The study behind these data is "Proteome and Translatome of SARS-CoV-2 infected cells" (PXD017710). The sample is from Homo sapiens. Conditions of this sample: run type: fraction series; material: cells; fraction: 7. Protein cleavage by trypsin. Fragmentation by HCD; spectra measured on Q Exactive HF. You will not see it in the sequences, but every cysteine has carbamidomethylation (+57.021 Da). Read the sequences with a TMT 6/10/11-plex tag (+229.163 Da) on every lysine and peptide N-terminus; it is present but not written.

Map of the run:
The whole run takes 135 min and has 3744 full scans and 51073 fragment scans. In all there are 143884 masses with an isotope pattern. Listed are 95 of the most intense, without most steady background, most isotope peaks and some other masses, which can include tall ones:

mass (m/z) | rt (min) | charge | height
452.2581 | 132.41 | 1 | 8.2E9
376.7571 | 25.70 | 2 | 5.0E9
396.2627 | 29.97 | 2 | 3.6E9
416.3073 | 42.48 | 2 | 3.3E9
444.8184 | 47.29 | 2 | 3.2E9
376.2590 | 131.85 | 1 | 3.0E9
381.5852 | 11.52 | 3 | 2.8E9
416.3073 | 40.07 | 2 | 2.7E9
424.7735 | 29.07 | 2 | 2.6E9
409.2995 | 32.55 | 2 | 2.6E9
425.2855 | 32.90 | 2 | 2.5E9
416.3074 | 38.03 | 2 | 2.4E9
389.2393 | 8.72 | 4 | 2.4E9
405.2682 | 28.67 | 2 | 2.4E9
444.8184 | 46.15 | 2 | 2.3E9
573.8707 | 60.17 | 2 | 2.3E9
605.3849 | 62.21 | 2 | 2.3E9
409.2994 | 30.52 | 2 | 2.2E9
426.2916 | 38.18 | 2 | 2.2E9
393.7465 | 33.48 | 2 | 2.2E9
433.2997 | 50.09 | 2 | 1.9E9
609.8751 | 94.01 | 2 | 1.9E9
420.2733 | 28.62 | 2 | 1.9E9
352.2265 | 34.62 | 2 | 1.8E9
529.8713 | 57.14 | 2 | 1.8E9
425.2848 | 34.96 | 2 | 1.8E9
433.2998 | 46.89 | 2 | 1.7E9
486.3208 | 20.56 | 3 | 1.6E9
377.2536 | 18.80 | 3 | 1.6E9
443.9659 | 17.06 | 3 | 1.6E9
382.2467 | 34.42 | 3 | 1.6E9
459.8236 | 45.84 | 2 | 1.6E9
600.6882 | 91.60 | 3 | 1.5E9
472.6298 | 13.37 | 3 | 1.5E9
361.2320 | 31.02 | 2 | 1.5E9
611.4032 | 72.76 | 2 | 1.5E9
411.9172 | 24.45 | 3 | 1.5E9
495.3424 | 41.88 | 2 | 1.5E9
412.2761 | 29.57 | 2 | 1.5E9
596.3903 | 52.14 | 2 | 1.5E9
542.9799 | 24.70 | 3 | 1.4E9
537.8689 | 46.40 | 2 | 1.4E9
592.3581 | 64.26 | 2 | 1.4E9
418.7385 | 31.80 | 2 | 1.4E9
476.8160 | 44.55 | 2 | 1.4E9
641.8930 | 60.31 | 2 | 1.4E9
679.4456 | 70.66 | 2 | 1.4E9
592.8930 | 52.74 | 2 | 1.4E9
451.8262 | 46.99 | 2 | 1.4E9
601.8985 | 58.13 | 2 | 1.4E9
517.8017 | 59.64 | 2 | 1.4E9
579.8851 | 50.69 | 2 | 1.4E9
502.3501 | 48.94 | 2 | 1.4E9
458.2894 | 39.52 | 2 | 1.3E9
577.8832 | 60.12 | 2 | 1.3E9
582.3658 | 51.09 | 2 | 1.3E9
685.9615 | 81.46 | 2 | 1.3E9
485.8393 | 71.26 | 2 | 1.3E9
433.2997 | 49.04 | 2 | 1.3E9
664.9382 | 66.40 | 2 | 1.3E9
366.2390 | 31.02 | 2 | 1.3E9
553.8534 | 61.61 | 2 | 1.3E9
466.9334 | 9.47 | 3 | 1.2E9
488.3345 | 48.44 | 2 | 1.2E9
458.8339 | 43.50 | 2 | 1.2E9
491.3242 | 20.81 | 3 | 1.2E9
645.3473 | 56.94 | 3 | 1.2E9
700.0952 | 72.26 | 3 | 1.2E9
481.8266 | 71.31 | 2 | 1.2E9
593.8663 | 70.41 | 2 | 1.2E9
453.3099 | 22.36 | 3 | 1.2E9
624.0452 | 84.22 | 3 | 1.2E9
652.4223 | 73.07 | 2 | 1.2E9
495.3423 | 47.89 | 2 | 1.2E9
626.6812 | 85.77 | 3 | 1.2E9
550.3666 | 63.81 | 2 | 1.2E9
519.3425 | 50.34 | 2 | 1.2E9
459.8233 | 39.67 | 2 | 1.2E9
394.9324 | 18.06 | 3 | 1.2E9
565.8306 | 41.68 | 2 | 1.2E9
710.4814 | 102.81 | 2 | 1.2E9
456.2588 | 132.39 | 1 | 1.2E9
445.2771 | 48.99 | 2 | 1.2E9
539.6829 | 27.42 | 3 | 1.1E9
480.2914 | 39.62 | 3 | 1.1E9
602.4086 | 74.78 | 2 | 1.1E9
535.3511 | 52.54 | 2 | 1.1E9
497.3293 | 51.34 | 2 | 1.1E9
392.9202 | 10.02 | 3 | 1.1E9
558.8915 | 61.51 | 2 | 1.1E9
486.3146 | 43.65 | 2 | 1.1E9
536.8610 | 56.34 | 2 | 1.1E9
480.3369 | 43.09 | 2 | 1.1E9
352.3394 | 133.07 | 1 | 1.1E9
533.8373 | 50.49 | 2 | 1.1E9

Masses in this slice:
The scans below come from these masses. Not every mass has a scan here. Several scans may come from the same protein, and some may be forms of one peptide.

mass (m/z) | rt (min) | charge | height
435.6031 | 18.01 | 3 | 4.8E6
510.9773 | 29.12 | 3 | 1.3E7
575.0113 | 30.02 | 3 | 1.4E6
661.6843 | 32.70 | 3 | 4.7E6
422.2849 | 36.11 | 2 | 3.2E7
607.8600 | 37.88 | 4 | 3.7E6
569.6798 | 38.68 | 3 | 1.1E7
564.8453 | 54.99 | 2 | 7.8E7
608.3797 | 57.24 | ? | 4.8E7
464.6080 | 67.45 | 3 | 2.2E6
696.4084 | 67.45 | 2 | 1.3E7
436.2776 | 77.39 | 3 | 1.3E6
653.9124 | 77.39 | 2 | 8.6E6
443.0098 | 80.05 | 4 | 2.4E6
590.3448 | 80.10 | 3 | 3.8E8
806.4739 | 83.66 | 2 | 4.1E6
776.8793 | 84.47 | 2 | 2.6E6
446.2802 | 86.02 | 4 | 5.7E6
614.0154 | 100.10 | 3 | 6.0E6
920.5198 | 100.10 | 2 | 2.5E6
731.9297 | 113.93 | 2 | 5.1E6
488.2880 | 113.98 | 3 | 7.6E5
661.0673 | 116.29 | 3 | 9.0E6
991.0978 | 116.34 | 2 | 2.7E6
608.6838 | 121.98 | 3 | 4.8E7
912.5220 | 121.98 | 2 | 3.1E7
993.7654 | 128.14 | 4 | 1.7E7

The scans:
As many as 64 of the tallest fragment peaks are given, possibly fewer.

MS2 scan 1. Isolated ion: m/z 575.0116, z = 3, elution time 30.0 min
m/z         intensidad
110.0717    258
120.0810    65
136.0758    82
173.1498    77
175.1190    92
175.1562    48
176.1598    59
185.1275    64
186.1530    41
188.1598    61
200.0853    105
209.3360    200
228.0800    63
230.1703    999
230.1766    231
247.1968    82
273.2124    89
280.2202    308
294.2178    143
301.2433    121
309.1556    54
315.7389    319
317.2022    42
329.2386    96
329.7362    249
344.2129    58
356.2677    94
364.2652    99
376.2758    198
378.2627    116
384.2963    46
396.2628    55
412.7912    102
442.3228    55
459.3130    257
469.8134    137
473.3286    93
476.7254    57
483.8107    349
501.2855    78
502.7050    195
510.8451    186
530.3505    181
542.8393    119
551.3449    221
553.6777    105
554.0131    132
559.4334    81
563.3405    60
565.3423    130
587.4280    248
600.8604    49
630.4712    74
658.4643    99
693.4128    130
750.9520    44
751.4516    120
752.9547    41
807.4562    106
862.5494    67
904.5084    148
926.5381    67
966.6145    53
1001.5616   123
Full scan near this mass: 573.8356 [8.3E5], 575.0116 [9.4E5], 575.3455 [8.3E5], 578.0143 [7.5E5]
Interpreted peaks: y(1) at 376.2758, b(1) at 587.4280, b(1)^2 at 294.2178, b(2) at 658.4643, b(2)^2 at 329.7362, b(3)^2 at 378.2627, b(5) at 966.6145, b(5)^2 at 483.8107, b(6)^2 at 565.3423, b(7)^2 at 600.8604, y(2)-CH4SO at 459.3130, y(3)-CH4SO at 530.3505, y(4)-CH4SO at 693.4128, y(5)-CH4SO at 807.4562, y(6)-CH4SO at 904.5084, y(7)-CH4SO at 1001.5616, a(1) at 559.4334, a(2) at 630.4712, p-CH4SO^3 at 553.6777, internal PPN at 309.1556, imm(Y) at 136.0758, intact tag at 230.1703, p-CH4SO^3 M+1 at 554.0131
Interpretation: KAPPNYAM(+15.99)K
Match probability: 99%
Source protein: RNA polymerase-associated protein RTF1 homolog (RTF1, Q92541)

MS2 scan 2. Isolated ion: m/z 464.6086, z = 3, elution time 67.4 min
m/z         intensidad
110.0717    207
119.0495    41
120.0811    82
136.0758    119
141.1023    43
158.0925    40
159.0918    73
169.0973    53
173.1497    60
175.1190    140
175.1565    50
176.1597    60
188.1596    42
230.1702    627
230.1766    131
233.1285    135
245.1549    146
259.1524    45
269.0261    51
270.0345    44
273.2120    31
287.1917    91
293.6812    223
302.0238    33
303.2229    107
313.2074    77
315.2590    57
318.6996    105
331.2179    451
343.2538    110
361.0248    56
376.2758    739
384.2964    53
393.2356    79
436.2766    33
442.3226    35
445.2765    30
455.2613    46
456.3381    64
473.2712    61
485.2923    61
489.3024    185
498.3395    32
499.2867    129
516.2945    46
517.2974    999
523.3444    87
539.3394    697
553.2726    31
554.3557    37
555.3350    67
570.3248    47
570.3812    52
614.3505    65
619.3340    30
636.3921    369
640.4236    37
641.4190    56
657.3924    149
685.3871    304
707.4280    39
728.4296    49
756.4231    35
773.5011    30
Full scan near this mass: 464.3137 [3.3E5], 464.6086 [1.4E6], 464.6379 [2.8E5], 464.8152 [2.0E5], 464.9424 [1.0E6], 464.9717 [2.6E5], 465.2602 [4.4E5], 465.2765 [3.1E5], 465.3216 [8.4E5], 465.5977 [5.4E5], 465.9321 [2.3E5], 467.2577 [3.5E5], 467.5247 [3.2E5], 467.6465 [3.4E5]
Interpreted peaks: y(1) at 376.2758, y(2) at 539.3394, y(3) at 636.3921, y(3)^2 at 318.6996, y(4) at 707.4280, b(1) at 331.2179, b(2) at 517.2974, b(3) at 614.3505, b(4) at 685.3871, b(5) at 756.4231, b(2)-H2O at 499.2867, a(1) at 303.2229, a(2) at 489.3024, a(4) at 657.3924, a(5) at 728.4296, internal PA-CO at 141.1023, internal PA at 169.0973, imm(Y) at 136.0758, imm(W) at 159.0918, intact tag at 230.1702
Interpretation: TWPAAPYK
Match probability: 99%
Source protein: Unconventional myosin-Ia (MYO1A, Q9UBC5)

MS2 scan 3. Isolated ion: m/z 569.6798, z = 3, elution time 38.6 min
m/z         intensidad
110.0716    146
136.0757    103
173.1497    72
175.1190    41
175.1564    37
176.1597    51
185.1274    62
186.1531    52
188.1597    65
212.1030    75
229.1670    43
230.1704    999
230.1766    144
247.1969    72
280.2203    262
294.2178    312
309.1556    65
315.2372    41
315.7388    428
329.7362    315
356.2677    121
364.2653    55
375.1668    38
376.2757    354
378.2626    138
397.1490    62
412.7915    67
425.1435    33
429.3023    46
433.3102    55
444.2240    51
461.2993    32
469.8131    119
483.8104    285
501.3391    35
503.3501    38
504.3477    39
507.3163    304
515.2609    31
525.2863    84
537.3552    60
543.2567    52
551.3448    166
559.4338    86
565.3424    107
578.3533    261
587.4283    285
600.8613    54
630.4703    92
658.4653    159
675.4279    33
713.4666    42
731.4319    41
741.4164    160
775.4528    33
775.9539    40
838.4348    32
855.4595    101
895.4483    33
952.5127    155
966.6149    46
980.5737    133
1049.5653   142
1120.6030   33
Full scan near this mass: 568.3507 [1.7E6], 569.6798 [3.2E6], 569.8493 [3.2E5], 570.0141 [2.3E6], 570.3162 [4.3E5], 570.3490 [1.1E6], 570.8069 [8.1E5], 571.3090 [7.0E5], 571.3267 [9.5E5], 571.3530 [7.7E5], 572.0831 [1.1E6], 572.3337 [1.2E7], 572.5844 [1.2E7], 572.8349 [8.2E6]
Compared with scan 1, the neutral mass is about 16.00 Da lighter. Shared peaks include that scan's b(2), b(2)^2, b(3)^2, b(5), b(5)^2, b(6)^2, b(7)^2 and y(1).
Interpreted peaks: y(1) at 376.2757, y(2) at 507.3163, y(3) at 578.3533, y(4) at 741.4164, y(5) at 855.4595, y(6) at 952.5127, y(7) at 1049.5653, y(7)^2 at 525.2863, y(8) at 1120.6030, b(1) at 587.4283, b(1)^2 at 294.2178, b(2) at 658.4653, b(2)^2 at 329.7362, b(3)^2 at 378.2626, b(5) at 966.6149, b(5)^2 at 483.8104, b(6)^2 at 565.3424, b(7)^2 at 600.8613, y(5)-NH3 at 838.4348, a(1) at 559.4338, a(2) at 630.4703, internal PN at 212.1030, internal PPN at 309.1556, internal PNY at 375.1668, internal PPNYA at 543.2567, imm(Y) at 136.0757, intact tag at 230.1704
Interpretation: KAPPNYAMK
Match probability: 99%
Source protein: RNA polymerase-associated protein RTF1 homolog (RTF1, Q92541)

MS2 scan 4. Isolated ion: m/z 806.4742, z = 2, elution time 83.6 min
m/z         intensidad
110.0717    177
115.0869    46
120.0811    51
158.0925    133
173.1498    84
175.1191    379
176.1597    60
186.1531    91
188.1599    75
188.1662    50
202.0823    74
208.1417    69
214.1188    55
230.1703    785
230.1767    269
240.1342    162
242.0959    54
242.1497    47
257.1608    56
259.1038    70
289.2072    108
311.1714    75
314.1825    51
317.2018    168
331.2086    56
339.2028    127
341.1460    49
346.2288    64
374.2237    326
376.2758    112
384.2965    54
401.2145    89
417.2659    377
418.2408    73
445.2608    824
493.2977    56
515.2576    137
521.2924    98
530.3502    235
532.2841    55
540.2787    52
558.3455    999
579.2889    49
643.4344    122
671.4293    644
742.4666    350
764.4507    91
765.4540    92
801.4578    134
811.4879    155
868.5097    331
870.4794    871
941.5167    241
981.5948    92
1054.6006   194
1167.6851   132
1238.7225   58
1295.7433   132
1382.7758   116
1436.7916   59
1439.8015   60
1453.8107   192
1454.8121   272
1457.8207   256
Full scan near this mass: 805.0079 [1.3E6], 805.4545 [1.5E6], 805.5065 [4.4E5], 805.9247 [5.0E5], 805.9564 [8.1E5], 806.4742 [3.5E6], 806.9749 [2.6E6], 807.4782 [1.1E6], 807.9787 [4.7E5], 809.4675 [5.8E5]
Interpreted peaks: no ion series assigned
Interpretation: unknown

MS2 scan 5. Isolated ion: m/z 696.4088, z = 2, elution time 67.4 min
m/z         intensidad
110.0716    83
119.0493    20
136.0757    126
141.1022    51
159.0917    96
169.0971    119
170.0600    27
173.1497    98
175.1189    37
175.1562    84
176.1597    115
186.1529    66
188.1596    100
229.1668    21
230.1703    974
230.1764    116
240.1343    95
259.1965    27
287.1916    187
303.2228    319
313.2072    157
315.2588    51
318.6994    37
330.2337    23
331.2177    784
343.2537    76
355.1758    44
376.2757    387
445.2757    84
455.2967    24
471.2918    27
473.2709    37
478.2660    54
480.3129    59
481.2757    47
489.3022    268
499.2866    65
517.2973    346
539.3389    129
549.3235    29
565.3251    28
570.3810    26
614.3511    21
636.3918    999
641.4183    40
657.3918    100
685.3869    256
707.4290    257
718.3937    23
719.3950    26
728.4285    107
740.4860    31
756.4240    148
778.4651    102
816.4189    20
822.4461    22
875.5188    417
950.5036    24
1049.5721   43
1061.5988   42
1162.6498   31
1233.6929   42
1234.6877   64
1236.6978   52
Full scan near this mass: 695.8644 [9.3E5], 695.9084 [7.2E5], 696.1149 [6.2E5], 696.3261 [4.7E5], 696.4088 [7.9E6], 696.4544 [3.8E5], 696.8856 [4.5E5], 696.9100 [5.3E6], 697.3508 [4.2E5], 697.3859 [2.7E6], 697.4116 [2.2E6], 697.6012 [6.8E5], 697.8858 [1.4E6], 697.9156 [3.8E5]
The same neutral mass as scan 2, at another charge and at about the same time. Recurring here: scan 2's b(2), b(3), b(4), b(5), y(1), y(2), y(3) and y(4).
Interpreted peaks: y(1) at 376.2757, y(2) at 539.3389, y(3) at 636.3918, y(4) at 707.4290, y(5) at 778.4651, y(6) at 875.5188, y(7) at 1061.5988, b(1) at 331.2177, b(2) at 517.2973, b(3) at 614.3511, b(4) at 685.3869, b(5) at 756.4240, b(2)-H2O at 499.2866, a(1) at 303.2228, a(2) at 489.3022, a(4) at 657.3918, a(5) at 728.4285, internal PA-CO at 141.1022, internal PA at 169.0971, internal PAA at 240.1343, internal WPA at 355.1758, imm(Y) at 136.0757, imm(W) at 159.0917, intact tag at 230.1703
Interpretation: TWPAAPYK
Match probability: 99%
Source protein: Unconventional myosin-Ia (MYO1A, Q9UBC5)

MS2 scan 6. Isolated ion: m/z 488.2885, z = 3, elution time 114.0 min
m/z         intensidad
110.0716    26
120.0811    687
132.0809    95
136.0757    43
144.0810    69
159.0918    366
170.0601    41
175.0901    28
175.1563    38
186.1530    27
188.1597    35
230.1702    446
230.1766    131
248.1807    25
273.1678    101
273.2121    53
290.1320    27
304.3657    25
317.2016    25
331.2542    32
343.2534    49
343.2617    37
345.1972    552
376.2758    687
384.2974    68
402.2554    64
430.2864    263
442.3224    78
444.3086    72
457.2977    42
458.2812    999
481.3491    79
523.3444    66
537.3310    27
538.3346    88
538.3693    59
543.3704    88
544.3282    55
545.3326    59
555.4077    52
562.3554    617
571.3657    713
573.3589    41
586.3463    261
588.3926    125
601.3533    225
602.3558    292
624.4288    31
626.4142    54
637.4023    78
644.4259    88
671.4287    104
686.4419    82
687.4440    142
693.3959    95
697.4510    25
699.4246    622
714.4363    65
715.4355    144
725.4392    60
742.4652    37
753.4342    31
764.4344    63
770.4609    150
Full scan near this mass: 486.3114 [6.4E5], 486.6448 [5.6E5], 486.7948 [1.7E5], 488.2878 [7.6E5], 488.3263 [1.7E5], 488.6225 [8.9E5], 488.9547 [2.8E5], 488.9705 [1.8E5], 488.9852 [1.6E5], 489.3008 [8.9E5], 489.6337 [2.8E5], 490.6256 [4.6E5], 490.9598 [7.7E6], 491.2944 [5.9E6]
Interpreted peaks: y(1) at 376.2758, y(2) at 562.3554, y(3) at 693.3959, y(4) at 764.4344, b(1) at 345.1972, b(2) at 458.2812, b(3) at 571.3657, b(4) at 699.4246, b(5) at 770.4609, y(2)-NH3 at 545.3326, y(2)-NH3^2 at 273.1678, b(5)-NH3 at 753.4342, a(1) at 317.2016, a(2) at 430.2864, a(3) at 543.3704, a(4) at 671.4287, a(5) at 742.4652, imm(W) at 159.0918, intact tag at 230.1702
Interpretation: DLLQAMWK
Match probability: 99%
Source protein: Unconventional myosin-Ia (MYO1A, Q9UBC5)

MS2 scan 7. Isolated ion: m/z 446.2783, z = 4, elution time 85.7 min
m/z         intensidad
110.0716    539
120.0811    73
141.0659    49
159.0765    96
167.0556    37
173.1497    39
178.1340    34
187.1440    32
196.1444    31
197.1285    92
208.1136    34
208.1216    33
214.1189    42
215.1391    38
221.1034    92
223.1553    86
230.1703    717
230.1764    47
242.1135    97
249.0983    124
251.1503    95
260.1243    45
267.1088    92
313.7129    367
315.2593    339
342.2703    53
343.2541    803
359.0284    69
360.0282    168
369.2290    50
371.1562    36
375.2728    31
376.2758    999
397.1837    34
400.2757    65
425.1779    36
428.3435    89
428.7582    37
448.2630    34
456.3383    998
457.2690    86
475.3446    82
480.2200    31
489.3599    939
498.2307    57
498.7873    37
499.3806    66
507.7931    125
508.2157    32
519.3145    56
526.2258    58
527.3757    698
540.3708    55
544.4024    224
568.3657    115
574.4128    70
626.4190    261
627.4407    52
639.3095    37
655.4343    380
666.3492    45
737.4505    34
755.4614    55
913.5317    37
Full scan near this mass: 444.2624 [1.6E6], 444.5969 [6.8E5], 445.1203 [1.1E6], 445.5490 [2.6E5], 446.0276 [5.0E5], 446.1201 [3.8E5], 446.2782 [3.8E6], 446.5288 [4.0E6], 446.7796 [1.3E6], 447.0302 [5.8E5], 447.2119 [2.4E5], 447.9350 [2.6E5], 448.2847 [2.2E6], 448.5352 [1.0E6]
Interpreted peaks: y(1) at 376.2758, y(2) at 489.3599, y(3) at 626.4190, y(3)^2 at 313.7129, y(4) at 755.4614, y(5)^2 at 428.7582, y(6) at 913.5317, y(6)^2 at 457.2690, y(7)^2 at 507.7931, b(1) at 343.2541, b(2) at 456.3383, b(3) at 527.3757, b(4) at 655.4343, y(4)-H2O at 737.4505, y(4)-H2O^2 at 369.2290, y(6)-H2O^2 at 448.2630, y(7)-H2O^2 at 498.7873, a(1) at 315.2593, a(2) at 428.3435, a(3) at 499.3806, a(4) at 627.4407, internal TG-H2O at 141.0659, internal TG at 159.0765, internal IT-CO at 187.1440, internal IT-H2O at 197.1285, internal IT at 215.1391, internal HL-CO at 223.1553, internal TGT-H2O at 242.1135, internal EH-H2O at 249.0983, internal HL at 251.1503, internal TGT at 260.1243, internal EH at 267.1088, internal GTEH at 425.1779, imm(H) at 110.0716, intact tag at 230.1703
Interpretation: ILAQITGTEHLK
Match probability: 99%
Source protein: PDZ and LIM domain protein 5 (PDLIM5, Q96HC4)

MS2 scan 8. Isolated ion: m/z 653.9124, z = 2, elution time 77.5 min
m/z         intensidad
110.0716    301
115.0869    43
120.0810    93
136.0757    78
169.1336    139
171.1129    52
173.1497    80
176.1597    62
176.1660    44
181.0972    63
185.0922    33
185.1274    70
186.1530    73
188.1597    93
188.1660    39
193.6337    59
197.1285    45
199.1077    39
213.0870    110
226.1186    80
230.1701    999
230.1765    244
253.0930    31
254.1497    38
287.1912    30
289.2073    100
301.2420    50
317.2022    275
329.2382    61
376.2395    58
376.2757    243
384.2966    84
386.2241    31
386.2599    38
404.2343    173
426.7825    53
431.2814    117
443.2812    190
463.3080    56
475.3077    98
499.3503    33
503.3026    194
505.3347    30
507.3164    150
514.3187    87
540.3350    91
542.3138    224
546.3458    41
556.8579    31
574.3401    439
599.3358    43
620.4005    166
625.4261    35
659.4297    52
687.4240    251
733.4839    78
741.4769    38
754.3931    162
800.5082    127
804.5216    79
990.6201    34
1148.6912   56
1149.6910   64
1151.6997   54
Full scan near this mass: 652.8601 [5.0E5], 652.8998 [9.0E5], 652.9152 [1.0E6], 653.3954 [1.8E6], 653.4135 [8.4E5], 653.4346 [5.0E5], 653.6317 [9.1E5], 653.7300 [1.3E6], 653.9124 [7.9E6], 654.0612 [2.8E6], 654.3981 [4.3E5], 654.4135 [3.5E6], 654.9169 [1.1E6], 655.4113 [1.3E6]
Interpreted peaks: y(1) at 376.2757, y(2) at 507.3164, y(3) at 620.4005, y(4) at 733.4839, y(5) at 804.5216, y(7) at 990.6201, b(1) at 317.2022, b(2) at 404.2343, b(3) at 503.3026, b(4) at 574.3401, b(5) at 687.4240, b(6) at 800.5082, b(2)-H2O at 386.2241, a(1) at 289.2073, a(2) at 376.2395, a(3) at 475.3077, a(4) at 546.3458, a(5) at 659.4297, intact tag at 230.1701
Interpretation: SSVAILMK
Match probability: 99%
Source protein: Unconventional myosin-Ia (MYO1A, Q9UBC5)

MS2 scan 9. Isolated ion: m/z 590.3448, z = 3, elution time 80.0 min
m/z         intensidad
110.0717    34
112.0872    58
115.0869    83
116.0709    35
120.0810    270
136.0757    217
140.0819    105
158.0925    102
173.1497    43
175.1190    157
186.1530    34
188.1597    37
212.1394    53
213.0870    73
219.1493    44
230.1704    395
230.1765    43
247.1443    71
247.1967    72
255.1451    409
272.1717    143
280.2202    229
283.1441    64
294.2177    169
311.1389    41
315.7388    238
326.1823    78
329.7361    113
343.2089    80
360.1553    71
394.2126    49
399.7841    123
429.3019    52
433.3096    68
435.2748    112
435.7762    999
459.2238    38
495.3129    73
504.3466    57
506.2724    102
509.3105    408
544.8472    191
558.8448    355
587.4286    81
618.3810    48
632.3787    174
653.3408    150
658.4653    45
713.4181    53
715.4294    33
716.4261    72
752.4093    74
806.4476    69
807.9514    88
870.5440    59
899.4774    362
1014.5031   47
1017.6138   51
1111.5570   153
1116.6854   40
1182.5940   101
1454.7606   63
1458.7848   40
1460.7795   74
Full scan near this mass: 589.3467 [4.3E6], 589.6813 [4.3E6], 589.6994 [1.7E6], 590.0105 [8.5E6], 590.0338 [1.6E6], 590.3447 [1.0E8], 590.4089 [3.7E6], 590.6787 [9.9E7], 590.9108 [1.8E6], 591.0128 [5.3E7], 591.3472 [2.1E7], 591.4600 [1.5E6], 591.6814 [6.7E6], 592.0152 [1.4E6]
Interpreted peaks: y(1) at 175.1190, y(2) at 272.1717, y(3) at 343.2089, y(4) at 506.2724, y(5) at 653.3408, y(6) at 752.4093, y(7) at 899.4774, y(8) at 1014.5031, y(9) at 1111.5570, y(10) at 1182.5940, b(1) at 587.4286, b(1)^2 at 294.2177, b(2) at 658.4653, b(2)^2 at 329.7361, b(4) at 870.5440, b(4)^2 at 435.7762, b(5) at 1017.6138, b(5)^2 at 509.3105, b(6) at 1116.6854, b(6)^2 at 558.8448, b(7)^2 at 632.3787, y(1)-NH3 at 158.0925, y(2)-NH3 at 255.1451, y(3)-NH3 at 326.1823, internal PD at 213.0870, internal FV-CO at 219.1493, internal FV at 247.1443, internal FY-CO at 283.1441, internal FY at 311.1389, internal PDF at 360.1553, internal FVF at 394.2126, internal PDFV at 459.2238, imm(R-NH3) at 112.0872, imm(F) at 120.0810, imm(Y) at 136.0757, intact tag at 230.1704
Interpretation: KAPDFVFYAPR
Match probability: 99%
Source protein: Ezrin (EZR, P15311) (or a close relative)

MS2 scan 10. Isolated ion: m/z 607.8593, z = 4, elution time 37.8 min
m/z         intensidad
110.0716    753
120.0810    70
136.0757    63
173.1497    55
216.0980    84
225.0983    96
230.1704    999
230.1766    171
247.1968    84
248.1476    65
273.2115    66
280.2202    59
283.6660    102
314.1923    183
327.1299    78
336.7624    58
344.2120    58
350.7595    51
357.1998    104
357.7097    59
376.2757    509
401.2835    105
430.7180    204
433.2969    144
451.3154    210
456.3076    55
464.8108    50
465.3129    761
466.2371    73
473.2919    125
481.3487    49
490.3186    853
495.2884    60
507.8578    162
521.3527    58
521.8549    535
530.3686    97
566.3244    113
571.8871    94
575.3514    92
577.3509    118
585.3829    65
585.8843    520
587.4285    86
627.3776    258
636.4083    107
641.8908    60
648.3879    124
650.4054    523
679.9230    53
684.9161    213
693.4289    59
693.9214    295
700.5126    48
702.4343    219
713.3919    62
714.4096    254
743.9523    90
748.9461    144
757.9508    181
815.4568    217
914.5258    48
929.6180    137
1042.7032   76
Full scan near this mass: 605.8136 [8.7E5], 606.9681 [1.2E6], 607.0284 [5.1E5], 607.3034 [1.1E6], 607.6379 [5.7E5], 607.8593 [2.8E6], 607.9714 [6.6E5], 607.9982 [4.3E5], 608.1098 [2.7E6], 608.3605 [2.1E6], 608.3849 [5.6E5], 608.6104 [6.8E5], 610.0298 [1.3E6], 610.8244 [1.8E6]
Interpreted peaks: y(1) at 376.2757, y(2) at 490.3186, y(3) at 627.3776, y(3)^2 at 314.1923, y(4) at 714.4096, y(4)^2 at 357.7097, y(5) at 815.4568, y(6) at 914.5258, b(1) at 587.4285, b(2) at 700.5126, b(2)^2 at 350.7595, b(3)^2 at 401.2835, b(4) at 929.6180, b(4)^2 at 465.3129, b(5) at 1042.7032, b(5)^2 at 521.8549, b(6)^2 at 585.8843, b(7)^2 at 650.4054, b(8)^2 at 693.9214, b(9)^2 at 757.9508, y(2)-NH3 at 473.2919, b(4)-H2O^2 at 456.3076, b(7)-NH3^2 at 641.8908, b(8)-H2O^2 at 684.9161, b(9)-H2O^2 at 748.9461, internal SQ at 216.0980, internal SH at 225.0983, imm(H) at 110.0716, intact tag at 230.1704
Interpretation: KLTQIQESQVTSHNK
Match probability: 99%
Source protein: RNA polymerase-associated protein RTF1 homolog (RTF1, Q92541)

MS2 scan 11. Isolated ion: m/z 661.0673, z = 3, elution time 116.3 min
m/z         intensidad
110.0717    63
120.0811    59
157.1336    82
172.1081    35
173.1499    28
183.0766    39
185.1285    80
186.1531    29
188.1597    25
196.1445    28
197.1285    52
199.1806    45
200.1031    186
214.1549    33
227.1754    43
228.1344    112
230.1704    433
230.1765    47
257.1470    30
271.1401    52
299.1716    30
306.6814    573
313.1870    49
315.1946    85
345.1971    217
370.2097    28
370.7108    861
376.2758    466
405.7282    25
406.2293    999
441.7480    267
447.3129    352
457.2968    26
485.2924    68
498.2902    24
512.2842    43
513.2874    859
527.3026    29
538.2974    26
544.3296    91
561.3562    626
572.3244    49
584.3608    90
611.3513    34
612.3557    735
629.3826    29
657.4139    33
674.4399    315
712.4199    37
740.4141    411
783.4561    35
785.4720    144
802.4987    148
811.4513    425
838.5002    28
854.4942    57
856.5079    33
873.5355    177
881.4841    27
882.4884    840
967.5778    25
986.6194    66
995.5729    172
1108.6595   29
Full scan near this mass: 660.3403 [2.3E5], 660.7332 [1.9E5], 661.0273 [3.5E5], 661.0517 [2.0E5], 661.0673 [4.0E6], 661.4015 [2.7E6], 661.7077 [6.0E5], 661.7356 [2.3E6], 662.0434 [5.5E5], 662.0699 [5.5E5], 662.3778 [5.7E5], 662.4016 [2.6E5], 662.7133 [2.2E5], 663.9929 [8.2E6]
Interpreted peaks: y(1) at 376.2758, y(2) at 447.3129, y(3) at 561.3562, y(4) at 674.4399, y(5) at 802.4987, y(6) at 873.5355, y(7) at 986.6194, b(1) at 345.1971, b(3) at 513.2874, b(4) at 612.3557, b(5) at 740.4141, b(6) at 811.4513, b(7) at 882.4884, b(8) at 995.5729, b(9) at 1108.6595, y(3)-NH3 at 544.3296, y(4)-NH3 at 657.4139, y(5)-NH3 at 785.4720, y(6)-NH3 at 856.5079, a(3) at 485.2924, a(4) at 584.3608, a(5) at 712.4199, a(6) at 783.4561, a(7) at 854.4942, a(8) at 967.5778, internal AI-CO at 157.1336, internal QA-CO at 172.1081, internal AI at 185.1285, internal IL-CO at 199.1806, internal QA at 200.1031, internal IL at 227.1754, internal VQ at 228.1344, internal QAA at 271.1401, internal AVQ at 299.1716, internal LAQ at 313.1870, internal AVQA at 370.2097, internal PAVQAA at 538.2974, intact tag at 230.1704
Interpretation: DPAVQAAILAQLNAK
Match probability: 99%
Source protein: RNA polymerase-associated protein RTF1 homolog (RTF1, Q92541)

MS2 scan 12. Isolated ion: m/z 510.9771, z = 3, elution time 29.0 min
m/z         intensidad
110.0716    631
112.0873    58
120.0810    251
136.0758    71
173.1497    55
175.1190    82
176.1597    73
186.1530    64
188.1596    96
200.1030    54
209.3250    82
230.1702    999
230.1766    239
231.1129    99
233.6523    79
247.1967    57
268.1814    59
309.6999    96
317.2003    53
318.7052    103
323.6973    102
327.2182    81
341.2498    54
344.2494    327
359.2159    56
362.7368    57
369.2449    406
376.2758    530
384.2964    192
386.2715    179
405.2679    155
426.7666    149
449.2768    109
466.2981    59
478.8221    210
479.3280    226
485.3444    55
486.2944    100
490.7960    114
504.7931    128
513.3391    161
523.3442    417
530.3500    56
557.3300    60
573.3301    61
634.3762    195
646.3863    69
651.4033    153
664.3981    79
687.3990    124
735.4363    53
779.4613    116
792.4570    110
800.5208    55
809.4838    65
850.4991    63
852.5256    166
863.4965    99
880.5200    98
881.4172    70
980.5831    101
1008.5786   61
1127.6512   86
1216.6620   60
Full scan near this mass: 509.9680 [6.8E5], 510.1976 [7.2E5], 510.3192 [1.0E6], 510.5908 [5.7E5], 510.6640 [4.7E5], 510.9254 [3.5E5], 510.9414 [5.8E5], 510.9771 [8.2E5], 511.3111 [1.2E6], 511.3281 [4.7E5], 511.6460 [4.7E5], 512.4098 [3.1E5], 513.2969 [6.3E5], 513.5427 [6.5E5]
Interpreted peaks: y(1) at 376.2758, y(2) at 523.3442, y(3) at 651.4033, y(5) at 779.4613, y(6) at 850.4991, y(9)^2 at 573.3301, b(1) at 386.2715, b(6) at 809.4838, b(7) at 880.5200, b(8) at 1008.5786, b(8)^2 at 504.7931, y(3)-NH3 at 634.3762, y(9)-H2O at 1127.6512, b(2)-NH3 at 466.2981, b(2)-NH3^2 at 233.6523, b(4)-NH3 at 664.3981, b(5)-NH3 at 735.4363, b(6)-NH3 at 792.4570, b(7)-NH3 at 863.4965, a(7) at 852.5256, a(8) at 980.5831, internal AGA at 200.1030, imm(R-NH3) at 112.0873, imm(F) at 120.0810, intact tag at 230.1702
Interpretation: RPPTAGAQFK
Match probability: 99%
Source protein: Unconventional myosin-Ia (MYO1A, Q9UBC5)

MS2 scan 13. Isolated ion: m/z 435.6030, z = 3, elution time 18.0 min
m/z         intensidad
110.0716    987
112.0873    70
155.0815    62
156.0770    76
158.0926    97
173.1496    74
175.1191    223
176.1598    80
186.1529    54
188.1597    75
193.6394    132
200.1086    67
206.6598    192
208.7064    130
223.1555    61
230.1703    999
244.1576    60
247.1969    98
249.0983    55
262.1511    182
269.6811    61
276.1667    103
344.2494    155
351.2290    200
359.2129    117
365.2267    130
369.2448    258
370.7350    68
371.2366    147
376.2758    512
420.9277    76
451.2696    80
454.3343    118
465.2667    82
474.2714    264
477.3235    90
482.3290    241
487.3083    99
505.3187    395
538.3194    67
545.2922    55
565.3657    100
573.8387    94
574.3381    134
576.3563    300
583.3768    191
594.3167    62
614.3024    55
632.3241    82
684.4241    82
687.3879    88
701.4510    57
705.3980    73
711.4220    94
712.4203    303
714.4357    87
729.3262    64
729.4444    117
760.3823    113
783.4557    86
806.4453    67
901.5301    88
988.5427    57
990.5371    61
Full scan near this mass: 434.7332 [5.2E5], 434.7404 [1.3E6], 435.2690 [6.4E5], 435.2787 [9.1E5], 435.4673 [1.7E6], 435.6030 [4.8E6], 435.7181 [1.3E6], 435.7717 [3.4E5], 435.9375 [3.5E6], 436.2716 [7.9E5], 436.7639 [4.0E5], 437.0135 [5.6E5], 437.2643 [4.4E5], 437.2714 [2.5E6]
Interpreted peaks: y(1) at 376.2758, y(2) at 505.3187, y(3) at 576.3563, y(4) at 705.3980, y(5) at 806.4453, b(1)^2 at 193.6394, b(4) at 729.4444, b(4)^2 at 365.2267, b(6)^2 at 465.2667, y(2)-H2O at 487.3083, y(2)-H2O^2 at 244.1576, y(4)-H2O at 687.3879, b(2)-NH3 at 482.3290, b(3)-NH3 at 583.3768, b(4)-NH3 at 712.4203, b(5)-NH3 at 783.4557, a(4) at 701.4510, imm(R-NH3) at 112.0873, intact tag at 230.1703
Interpretation: RITEAEK
Match probability: 99%
Source protein: Ezrin (EZR, P15311)

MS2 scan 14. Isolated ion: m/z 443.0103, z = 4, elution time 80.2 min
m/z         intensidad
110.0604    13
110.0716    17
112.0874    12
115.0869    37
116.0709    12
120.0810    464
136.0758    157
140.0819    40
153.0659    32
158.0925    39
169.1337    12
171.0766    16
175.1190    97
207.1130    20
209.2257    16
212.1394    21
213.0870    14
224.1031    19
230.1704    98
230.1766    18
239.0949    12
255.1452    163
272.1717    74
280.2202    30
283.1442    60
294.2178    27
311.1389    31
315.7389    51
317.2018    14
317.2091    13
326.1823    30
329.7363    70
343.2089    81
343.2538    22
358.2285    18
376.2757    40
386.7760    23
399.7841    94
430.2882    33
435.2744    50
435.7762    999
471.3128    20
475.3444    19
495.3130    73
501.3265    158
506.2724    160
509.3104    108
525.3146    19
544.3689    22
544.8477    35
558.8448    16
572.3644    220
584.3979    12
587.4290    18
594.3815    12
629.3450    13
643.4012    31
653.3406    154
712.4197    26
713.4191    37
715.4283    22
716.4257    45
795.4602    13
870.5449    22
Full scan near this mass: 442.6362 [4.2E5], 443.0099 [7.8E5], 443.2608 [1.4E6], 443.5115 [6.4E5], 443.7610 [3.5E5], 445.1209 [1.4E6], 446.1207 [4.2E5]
The same neutral mass as scan 9, at another charge and at about the same time. Shared peaks include scan 9's b(4)^2, b(5)^2, b(6)^2, y(1), y(2), y(3), y(4) and y(5).
Interpreted peaks: y(1) at 175.1190, y(2) at 272.1717, y(3) at 343.2089, y(4) at 506.2724, y(5) at 653.3406, b(1) at 587.4290, b(1)^2 at 294.2178, b(2)^2 at 329.7363, b(4) at 870.5449, b(4)^2 at 435.7762, b(5)^2 at 509.3104, b(6)^2 at 558.8448, y(1)-NH3 at 158.0925, y(2)-NH3 at 255.1452, y(3)-NH3 at 326.1823, internal PD at 213.0870, internal FY-CO at 283.1442, internal FY at 311.1389, imm(R-NH3) at 112.0874, imm(F) at 120.0810, imm(Y) at 136.0758, intact tag at 230.1704
Interpretation: KAPDFVFYAPR
Match probability: 99%
Source protein: Ezrin (EZR, P15311) (or a close relative)

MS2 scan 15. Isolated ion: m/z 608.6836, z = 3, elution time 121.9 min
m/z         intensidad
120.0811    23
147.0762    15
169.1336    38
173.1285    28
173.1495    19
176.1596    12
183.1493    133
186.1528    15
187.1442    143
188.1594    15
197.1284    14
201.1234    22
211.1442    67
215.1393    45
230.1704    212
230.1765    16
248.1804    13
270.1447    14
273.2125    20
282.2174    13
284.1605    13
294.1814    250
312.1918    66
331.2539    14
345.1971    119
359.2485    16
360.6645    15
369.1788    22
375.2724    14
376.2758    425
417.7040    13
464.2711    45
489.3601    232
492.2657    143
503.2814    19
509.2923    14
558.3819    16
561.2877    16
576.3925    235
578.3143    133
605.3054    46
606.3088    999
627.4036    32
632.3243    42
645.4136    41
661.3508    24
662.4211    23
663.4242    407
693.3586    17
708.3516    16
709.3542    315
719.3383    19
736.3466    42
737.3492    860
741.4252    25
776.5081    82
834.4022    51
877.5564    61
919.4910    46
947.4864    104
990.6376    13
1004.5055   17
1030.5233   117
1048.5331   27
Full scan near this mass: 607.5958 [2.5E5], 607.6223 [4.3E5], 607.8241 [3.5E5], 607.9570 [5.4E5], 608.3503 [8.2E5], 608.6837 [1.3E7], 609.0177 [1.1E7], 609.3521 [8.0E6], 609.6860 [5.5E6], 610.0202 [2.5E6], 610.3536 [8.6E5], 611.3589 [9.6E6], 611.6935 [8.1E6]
Interpreted peaks: y(1) at 376.2758, y(2) at 489.3601, y(3) at 576.3925, y(4) at 663.4242, y(5) at 776.5081, y(6) at 877.5564, y(7) at 990.6376, b(1) at 345.1971, b(2) at 492.2657, b(3) at 606.3088, b(4) at 737.3492, b(5) at 834.4022, b(6) at 947.4864, b(7) at 1048.5331, y(1)-NH3 at 359.2485, y(3)-H2O at 558.3819, y(4)-H2O at 645.4136, b(4)-H2O at 719.3383, b(7)-H2O at 1030.5233, a(2) at 464.2711, a(3) at 578.3143, a(4) at 709.3542, a(6) at 919.4910, internal IS-CO at 173.1285, internal PL-CO at 183.1493, internal LT-CO at 187.1442, internal LT-H2O at 197.1284, internal IS at 201.1234, internal PL at 211.1442, internal LT at 215.1393, internal PLT-H2O at 294.1814, internal PLT at 312.1918, imm(F) at 120.0811, intact tag at 230.1704
Interpretation: DFNMPLTISSLK
Match probability: 99%
Source protein: PDZ and LIM domain protein 5 (PDLIM5, Q96HC4)

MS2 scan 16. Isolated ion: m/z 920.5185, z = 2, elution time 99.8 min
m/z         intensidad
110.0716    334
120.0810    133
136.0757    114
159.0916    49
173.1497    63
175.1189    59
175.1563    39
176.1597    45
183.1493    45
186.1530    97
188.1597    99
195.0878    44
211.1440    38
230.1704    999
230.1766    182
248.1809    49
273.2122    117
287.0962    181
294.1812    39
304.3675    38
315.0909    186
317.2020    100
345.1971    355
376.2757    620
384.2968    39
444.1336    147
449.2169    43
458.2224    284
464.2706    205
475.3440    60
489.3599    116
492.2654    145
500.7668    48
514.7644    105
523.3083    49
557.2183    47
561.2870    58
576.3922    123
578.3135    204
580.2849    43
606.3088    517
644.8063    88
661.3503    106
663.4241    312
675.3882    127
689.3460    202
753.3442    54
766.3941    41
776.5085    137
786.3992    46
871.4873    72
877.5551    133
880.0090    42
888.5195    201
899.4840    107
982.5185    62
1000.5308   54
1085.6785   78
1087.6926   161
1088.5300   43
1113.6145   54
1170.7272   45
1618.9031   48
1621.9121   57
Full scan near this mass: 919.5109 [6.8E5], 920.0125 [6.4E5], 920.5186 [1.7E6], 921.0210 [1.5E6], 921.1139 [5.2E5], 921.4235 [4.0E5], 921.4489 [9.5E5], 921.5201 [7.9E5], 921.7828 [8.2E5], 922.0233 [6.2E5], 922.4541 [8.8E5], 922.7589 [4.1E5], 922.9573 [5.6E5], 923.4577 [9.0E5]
Compared with scan 15, this peptide measures about 15.99 Da heavier. Recurring here: scan 15's b(2), b(3), y(1), y(2), y(3), y(4), y(5) and y(6). Shifted by that mass: scan 15's b(4) to 753.3442.
Interpreted peaks: y(1) at 376.2757, y(2) at 489.3599, y(3) at 576.3922, y(4) at 663.4241, y(5) at 776.5085, y(6) at 877.5551, y(8) at 1087.6926, b(1) at 345.1971, b(2) at 492.2654, b(3) at 606.3088, b(4) at 753.3442, y(9)-CH4SO at 1170.7272, b(4)-CH4SO at 689.3460, b(5)-CH4SO at 786.3992, b(6)-CH4SO at 899.4840, b(7)-CH4SO at 1000.5308, b(8)-CH4SO at 1113.6145, a(1) at 317.2020, a(2) at 464.2706, a(3) at 578.3135, p-CH4SO^2 at 888.5195, imm(F) at 120.0810, intact tag at 230.1704
Interpretation: DFNM(+15.99)PLTISSLK
Match probability: 99%
Source protein: PDZ and LIM domain protein 5 (PDLIM5, Q96HC4)

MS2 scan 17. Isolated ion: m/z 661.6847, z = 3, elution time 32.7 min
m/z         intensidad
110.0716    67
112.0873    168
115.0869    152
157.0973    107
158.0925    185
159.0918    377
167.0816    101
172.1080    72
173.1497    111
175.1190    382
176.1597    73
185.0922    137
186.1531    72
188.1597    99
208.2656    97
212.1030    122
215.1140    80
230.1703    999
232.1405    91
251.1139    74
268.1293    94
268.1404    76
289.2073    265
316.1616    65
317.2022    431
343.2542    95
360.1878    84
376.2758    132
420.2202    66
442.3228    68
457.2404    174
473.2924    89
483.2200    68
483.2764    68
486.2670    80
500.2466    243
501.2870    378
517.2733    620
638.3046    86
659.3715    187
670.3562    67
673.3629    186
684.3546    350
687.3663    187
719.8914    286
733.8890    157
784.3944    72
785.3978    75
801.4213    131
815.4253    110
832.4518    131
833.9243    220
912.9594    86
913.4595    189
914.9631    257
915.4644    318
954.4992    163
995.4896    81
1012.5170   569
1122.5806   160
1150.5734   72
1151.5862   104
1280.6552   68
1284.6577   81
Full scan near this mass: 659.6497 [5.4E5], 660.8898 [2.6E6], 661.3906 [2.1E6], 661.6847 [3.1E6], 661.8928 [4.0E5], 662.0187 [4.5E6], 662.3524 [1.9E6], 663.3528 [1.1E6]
Interpreted peaks: y(1) at 175.1190, y(2) at 232.1405, y(4) at 420.2202, y(5) at 517.2733, y(7) at 673.3629, y(8) at 801.4213, y(9) at 915.4644, y(10) at 1012.5170, y(14)^2 at 785.3978, y(15)^2 at 833.9243, b(1) at 317.2022, b(3) at 501.2870, b(4) at 687.3663, b(5) at 815.4253, b(6)^2 at 486.2670, b(10)^2 at 684.3546, b(11)^2 at 733.8890, y(1)-NH3 at 158.0925, y(2)-NH3 at 215.1140, y(3)-NH3 at 316.1616, y(5)-NH3 at 500.2466, y(8)-NH3 at 784.3944, y(10)-NH3 at 995.4896, y(11)-NH3 at 1151.5862, b(3)-H2O at 483.2764, b(6)-NH3 at 954.4992, a(1) at 289.2073, a(3) at 473.2924, a(4) at 659.3715, internal GV at 157.0973, internal PS-H2O at 167.0816, internal PS at 185.0922, internal PN at 212.1030, imm(R-NH3) at 112.0873, imm(W) at 159.0918, intact tag at 230.1703
Interpretation: SPSWQRPNQGVPSTGR
Match probability: 99%
Source protein: PDZ and LIM domain protein 5 (PDLIM5, Q96HC4)

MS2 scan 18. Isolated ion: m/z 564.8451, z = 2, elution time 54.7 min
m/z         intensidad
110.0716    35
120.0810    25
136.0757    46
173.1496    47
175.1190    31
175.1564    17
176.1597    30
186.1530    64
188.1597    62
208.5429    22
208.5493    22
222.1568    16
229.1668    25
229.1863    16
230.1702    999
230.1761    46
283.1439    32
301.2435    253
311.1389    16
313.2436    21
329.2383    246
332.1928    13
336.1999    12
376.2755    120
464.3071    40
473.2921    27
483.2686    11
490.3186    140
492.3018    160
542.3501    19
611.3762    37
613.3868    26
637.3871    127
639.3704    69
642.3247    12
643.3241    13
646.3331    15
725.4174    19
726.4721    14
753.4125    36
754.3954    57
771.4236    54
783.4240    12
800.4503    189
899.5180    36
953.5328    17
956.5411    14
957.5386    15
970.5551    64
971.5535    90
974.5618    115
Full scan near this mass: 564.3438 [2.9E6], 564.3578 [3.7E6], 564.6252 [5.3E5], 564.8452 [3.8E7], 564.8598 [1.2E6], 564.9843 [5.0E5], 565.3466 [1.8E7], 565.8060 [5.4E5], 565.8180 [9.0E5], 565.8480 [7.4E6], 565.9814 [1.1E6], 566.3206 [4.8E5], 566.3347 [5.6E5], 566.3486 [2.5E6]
Interpreted peaks: no ion series assigned
Interpretation: no reliable match

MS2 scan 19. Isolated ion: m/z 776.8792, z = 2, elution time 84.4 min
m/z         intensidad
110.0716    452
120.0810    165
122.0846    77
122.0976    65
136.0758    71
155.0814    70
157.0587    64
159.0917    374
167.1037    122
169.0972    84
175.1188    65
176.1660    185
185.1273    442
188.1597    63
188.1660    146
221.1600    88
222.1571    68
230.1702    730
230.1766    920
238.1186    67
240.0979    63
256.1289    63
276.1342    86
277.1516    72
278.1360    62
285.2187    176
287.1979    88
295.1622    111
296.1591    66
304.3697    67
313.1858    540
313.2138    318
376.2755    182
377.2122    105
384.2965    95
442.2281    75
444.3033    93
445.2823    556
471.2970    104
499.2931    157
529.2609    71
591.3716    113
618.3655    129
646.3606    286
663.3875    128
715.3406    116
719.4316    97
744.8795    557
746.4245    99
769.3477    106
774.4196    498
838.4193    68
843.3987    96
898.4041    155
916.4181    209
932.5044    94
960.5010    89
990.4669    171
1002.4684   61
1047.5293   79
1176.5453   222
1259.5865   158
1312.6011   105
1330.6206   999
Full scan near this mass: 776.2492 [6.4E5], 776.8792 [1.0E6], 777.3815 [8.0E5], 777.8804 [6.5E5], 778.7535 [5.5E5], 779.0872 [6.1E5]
Interpreted peaks: no ion series assigned
Interpretation: unidentified

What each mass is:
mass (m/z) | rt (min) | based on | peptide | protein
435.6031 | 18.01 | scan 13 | RITEAEK | EZR
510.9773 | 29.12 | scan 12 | RPPTAGAQFK | MYO1A
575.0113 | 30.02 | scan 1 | KAPPNYAM(+15.99)K | RTF1
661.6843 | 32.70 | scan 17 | SPSWQRPNQGVPSTGR | PDLIM5
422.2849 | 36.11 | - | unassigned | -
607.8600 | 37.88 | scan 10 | KLTQIQESQVTSHNK | RTF1
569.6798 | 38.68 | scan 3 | KAPPNYAMK | RTF1
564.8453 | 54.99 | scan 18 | unassigned | -
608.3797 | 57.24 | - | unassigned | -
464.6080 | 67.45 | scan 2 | TWPAAPYK | MYO1A
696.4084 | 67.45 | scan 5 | TWPAAPYK | MYO1A
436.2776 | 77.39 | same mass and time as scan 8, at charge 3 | SSVAILMK | MYO1A
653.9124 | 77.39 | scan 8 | SSVAILMK | MYO1A
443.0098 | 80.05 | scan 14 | KAPDFVFYAPR | EZR (or a close relative)
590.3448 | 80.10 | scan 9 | KAPDFVFYAPR | EZR (or a close relative)
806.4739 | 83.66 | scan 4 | unassigned | -
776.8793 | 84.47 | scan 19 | unassigned | -
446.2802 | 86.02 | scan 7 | ILAQITGTEHLK | PDLIM5
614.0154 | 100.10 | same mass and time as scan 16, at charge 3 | DFNM(+15.99)PLTISSLK | PDLIM5
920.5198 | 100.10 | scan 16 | DFNM(+15.99)PLTISSLK | PDLIM5
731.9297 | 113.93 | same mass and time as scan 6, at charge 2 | DLLQAMWK | MYO1A
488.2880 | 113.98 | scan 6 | DLLQAMWK | MYO1A
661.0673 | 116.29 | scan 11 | DPAVQAAILAQLNAK | RTF1
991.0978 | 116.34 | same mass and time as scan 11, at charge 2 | DPAVQAAILAQLNAK | RTF1
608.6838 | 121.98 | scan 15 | DFNMPLTISSLK | PDLIM5
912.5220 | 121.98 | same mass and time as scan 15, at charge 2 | DFNMPLTISSLK | PDLIM5
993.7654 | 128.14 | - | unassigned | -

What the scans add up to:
- Scans 1, 3, 10 and 11: 3 peptides of RNA polymerase-associated protein RTF1 homolog (RTF1, Q92541). These scans cover residues 251-265, 504-512 and 609-623 of its 710 residues.
- Scans 2, 5, 6, 8 and 12: 4 peptides of Unconventional myosin-Ia (MYO1A, Q9UBC5). These scans cover residues 530-537, 559-576 and 804-811 of its 1043 residues.
- Scans 7, 15, 16 and 17: 3 peptides of PDZ and LIM domain protein 5 (PDLIM5, Q96HC4). These scans cover residues 23-34, 285-296 and 360-375 of its 596 residues.
- Scans 9, 13 and 14: 2 peptides of Ezrin (EZR, P15311). These scans cover residues 263-273 and 517-523 of its 586 residues. 1 of the peptides could also come from a close relative.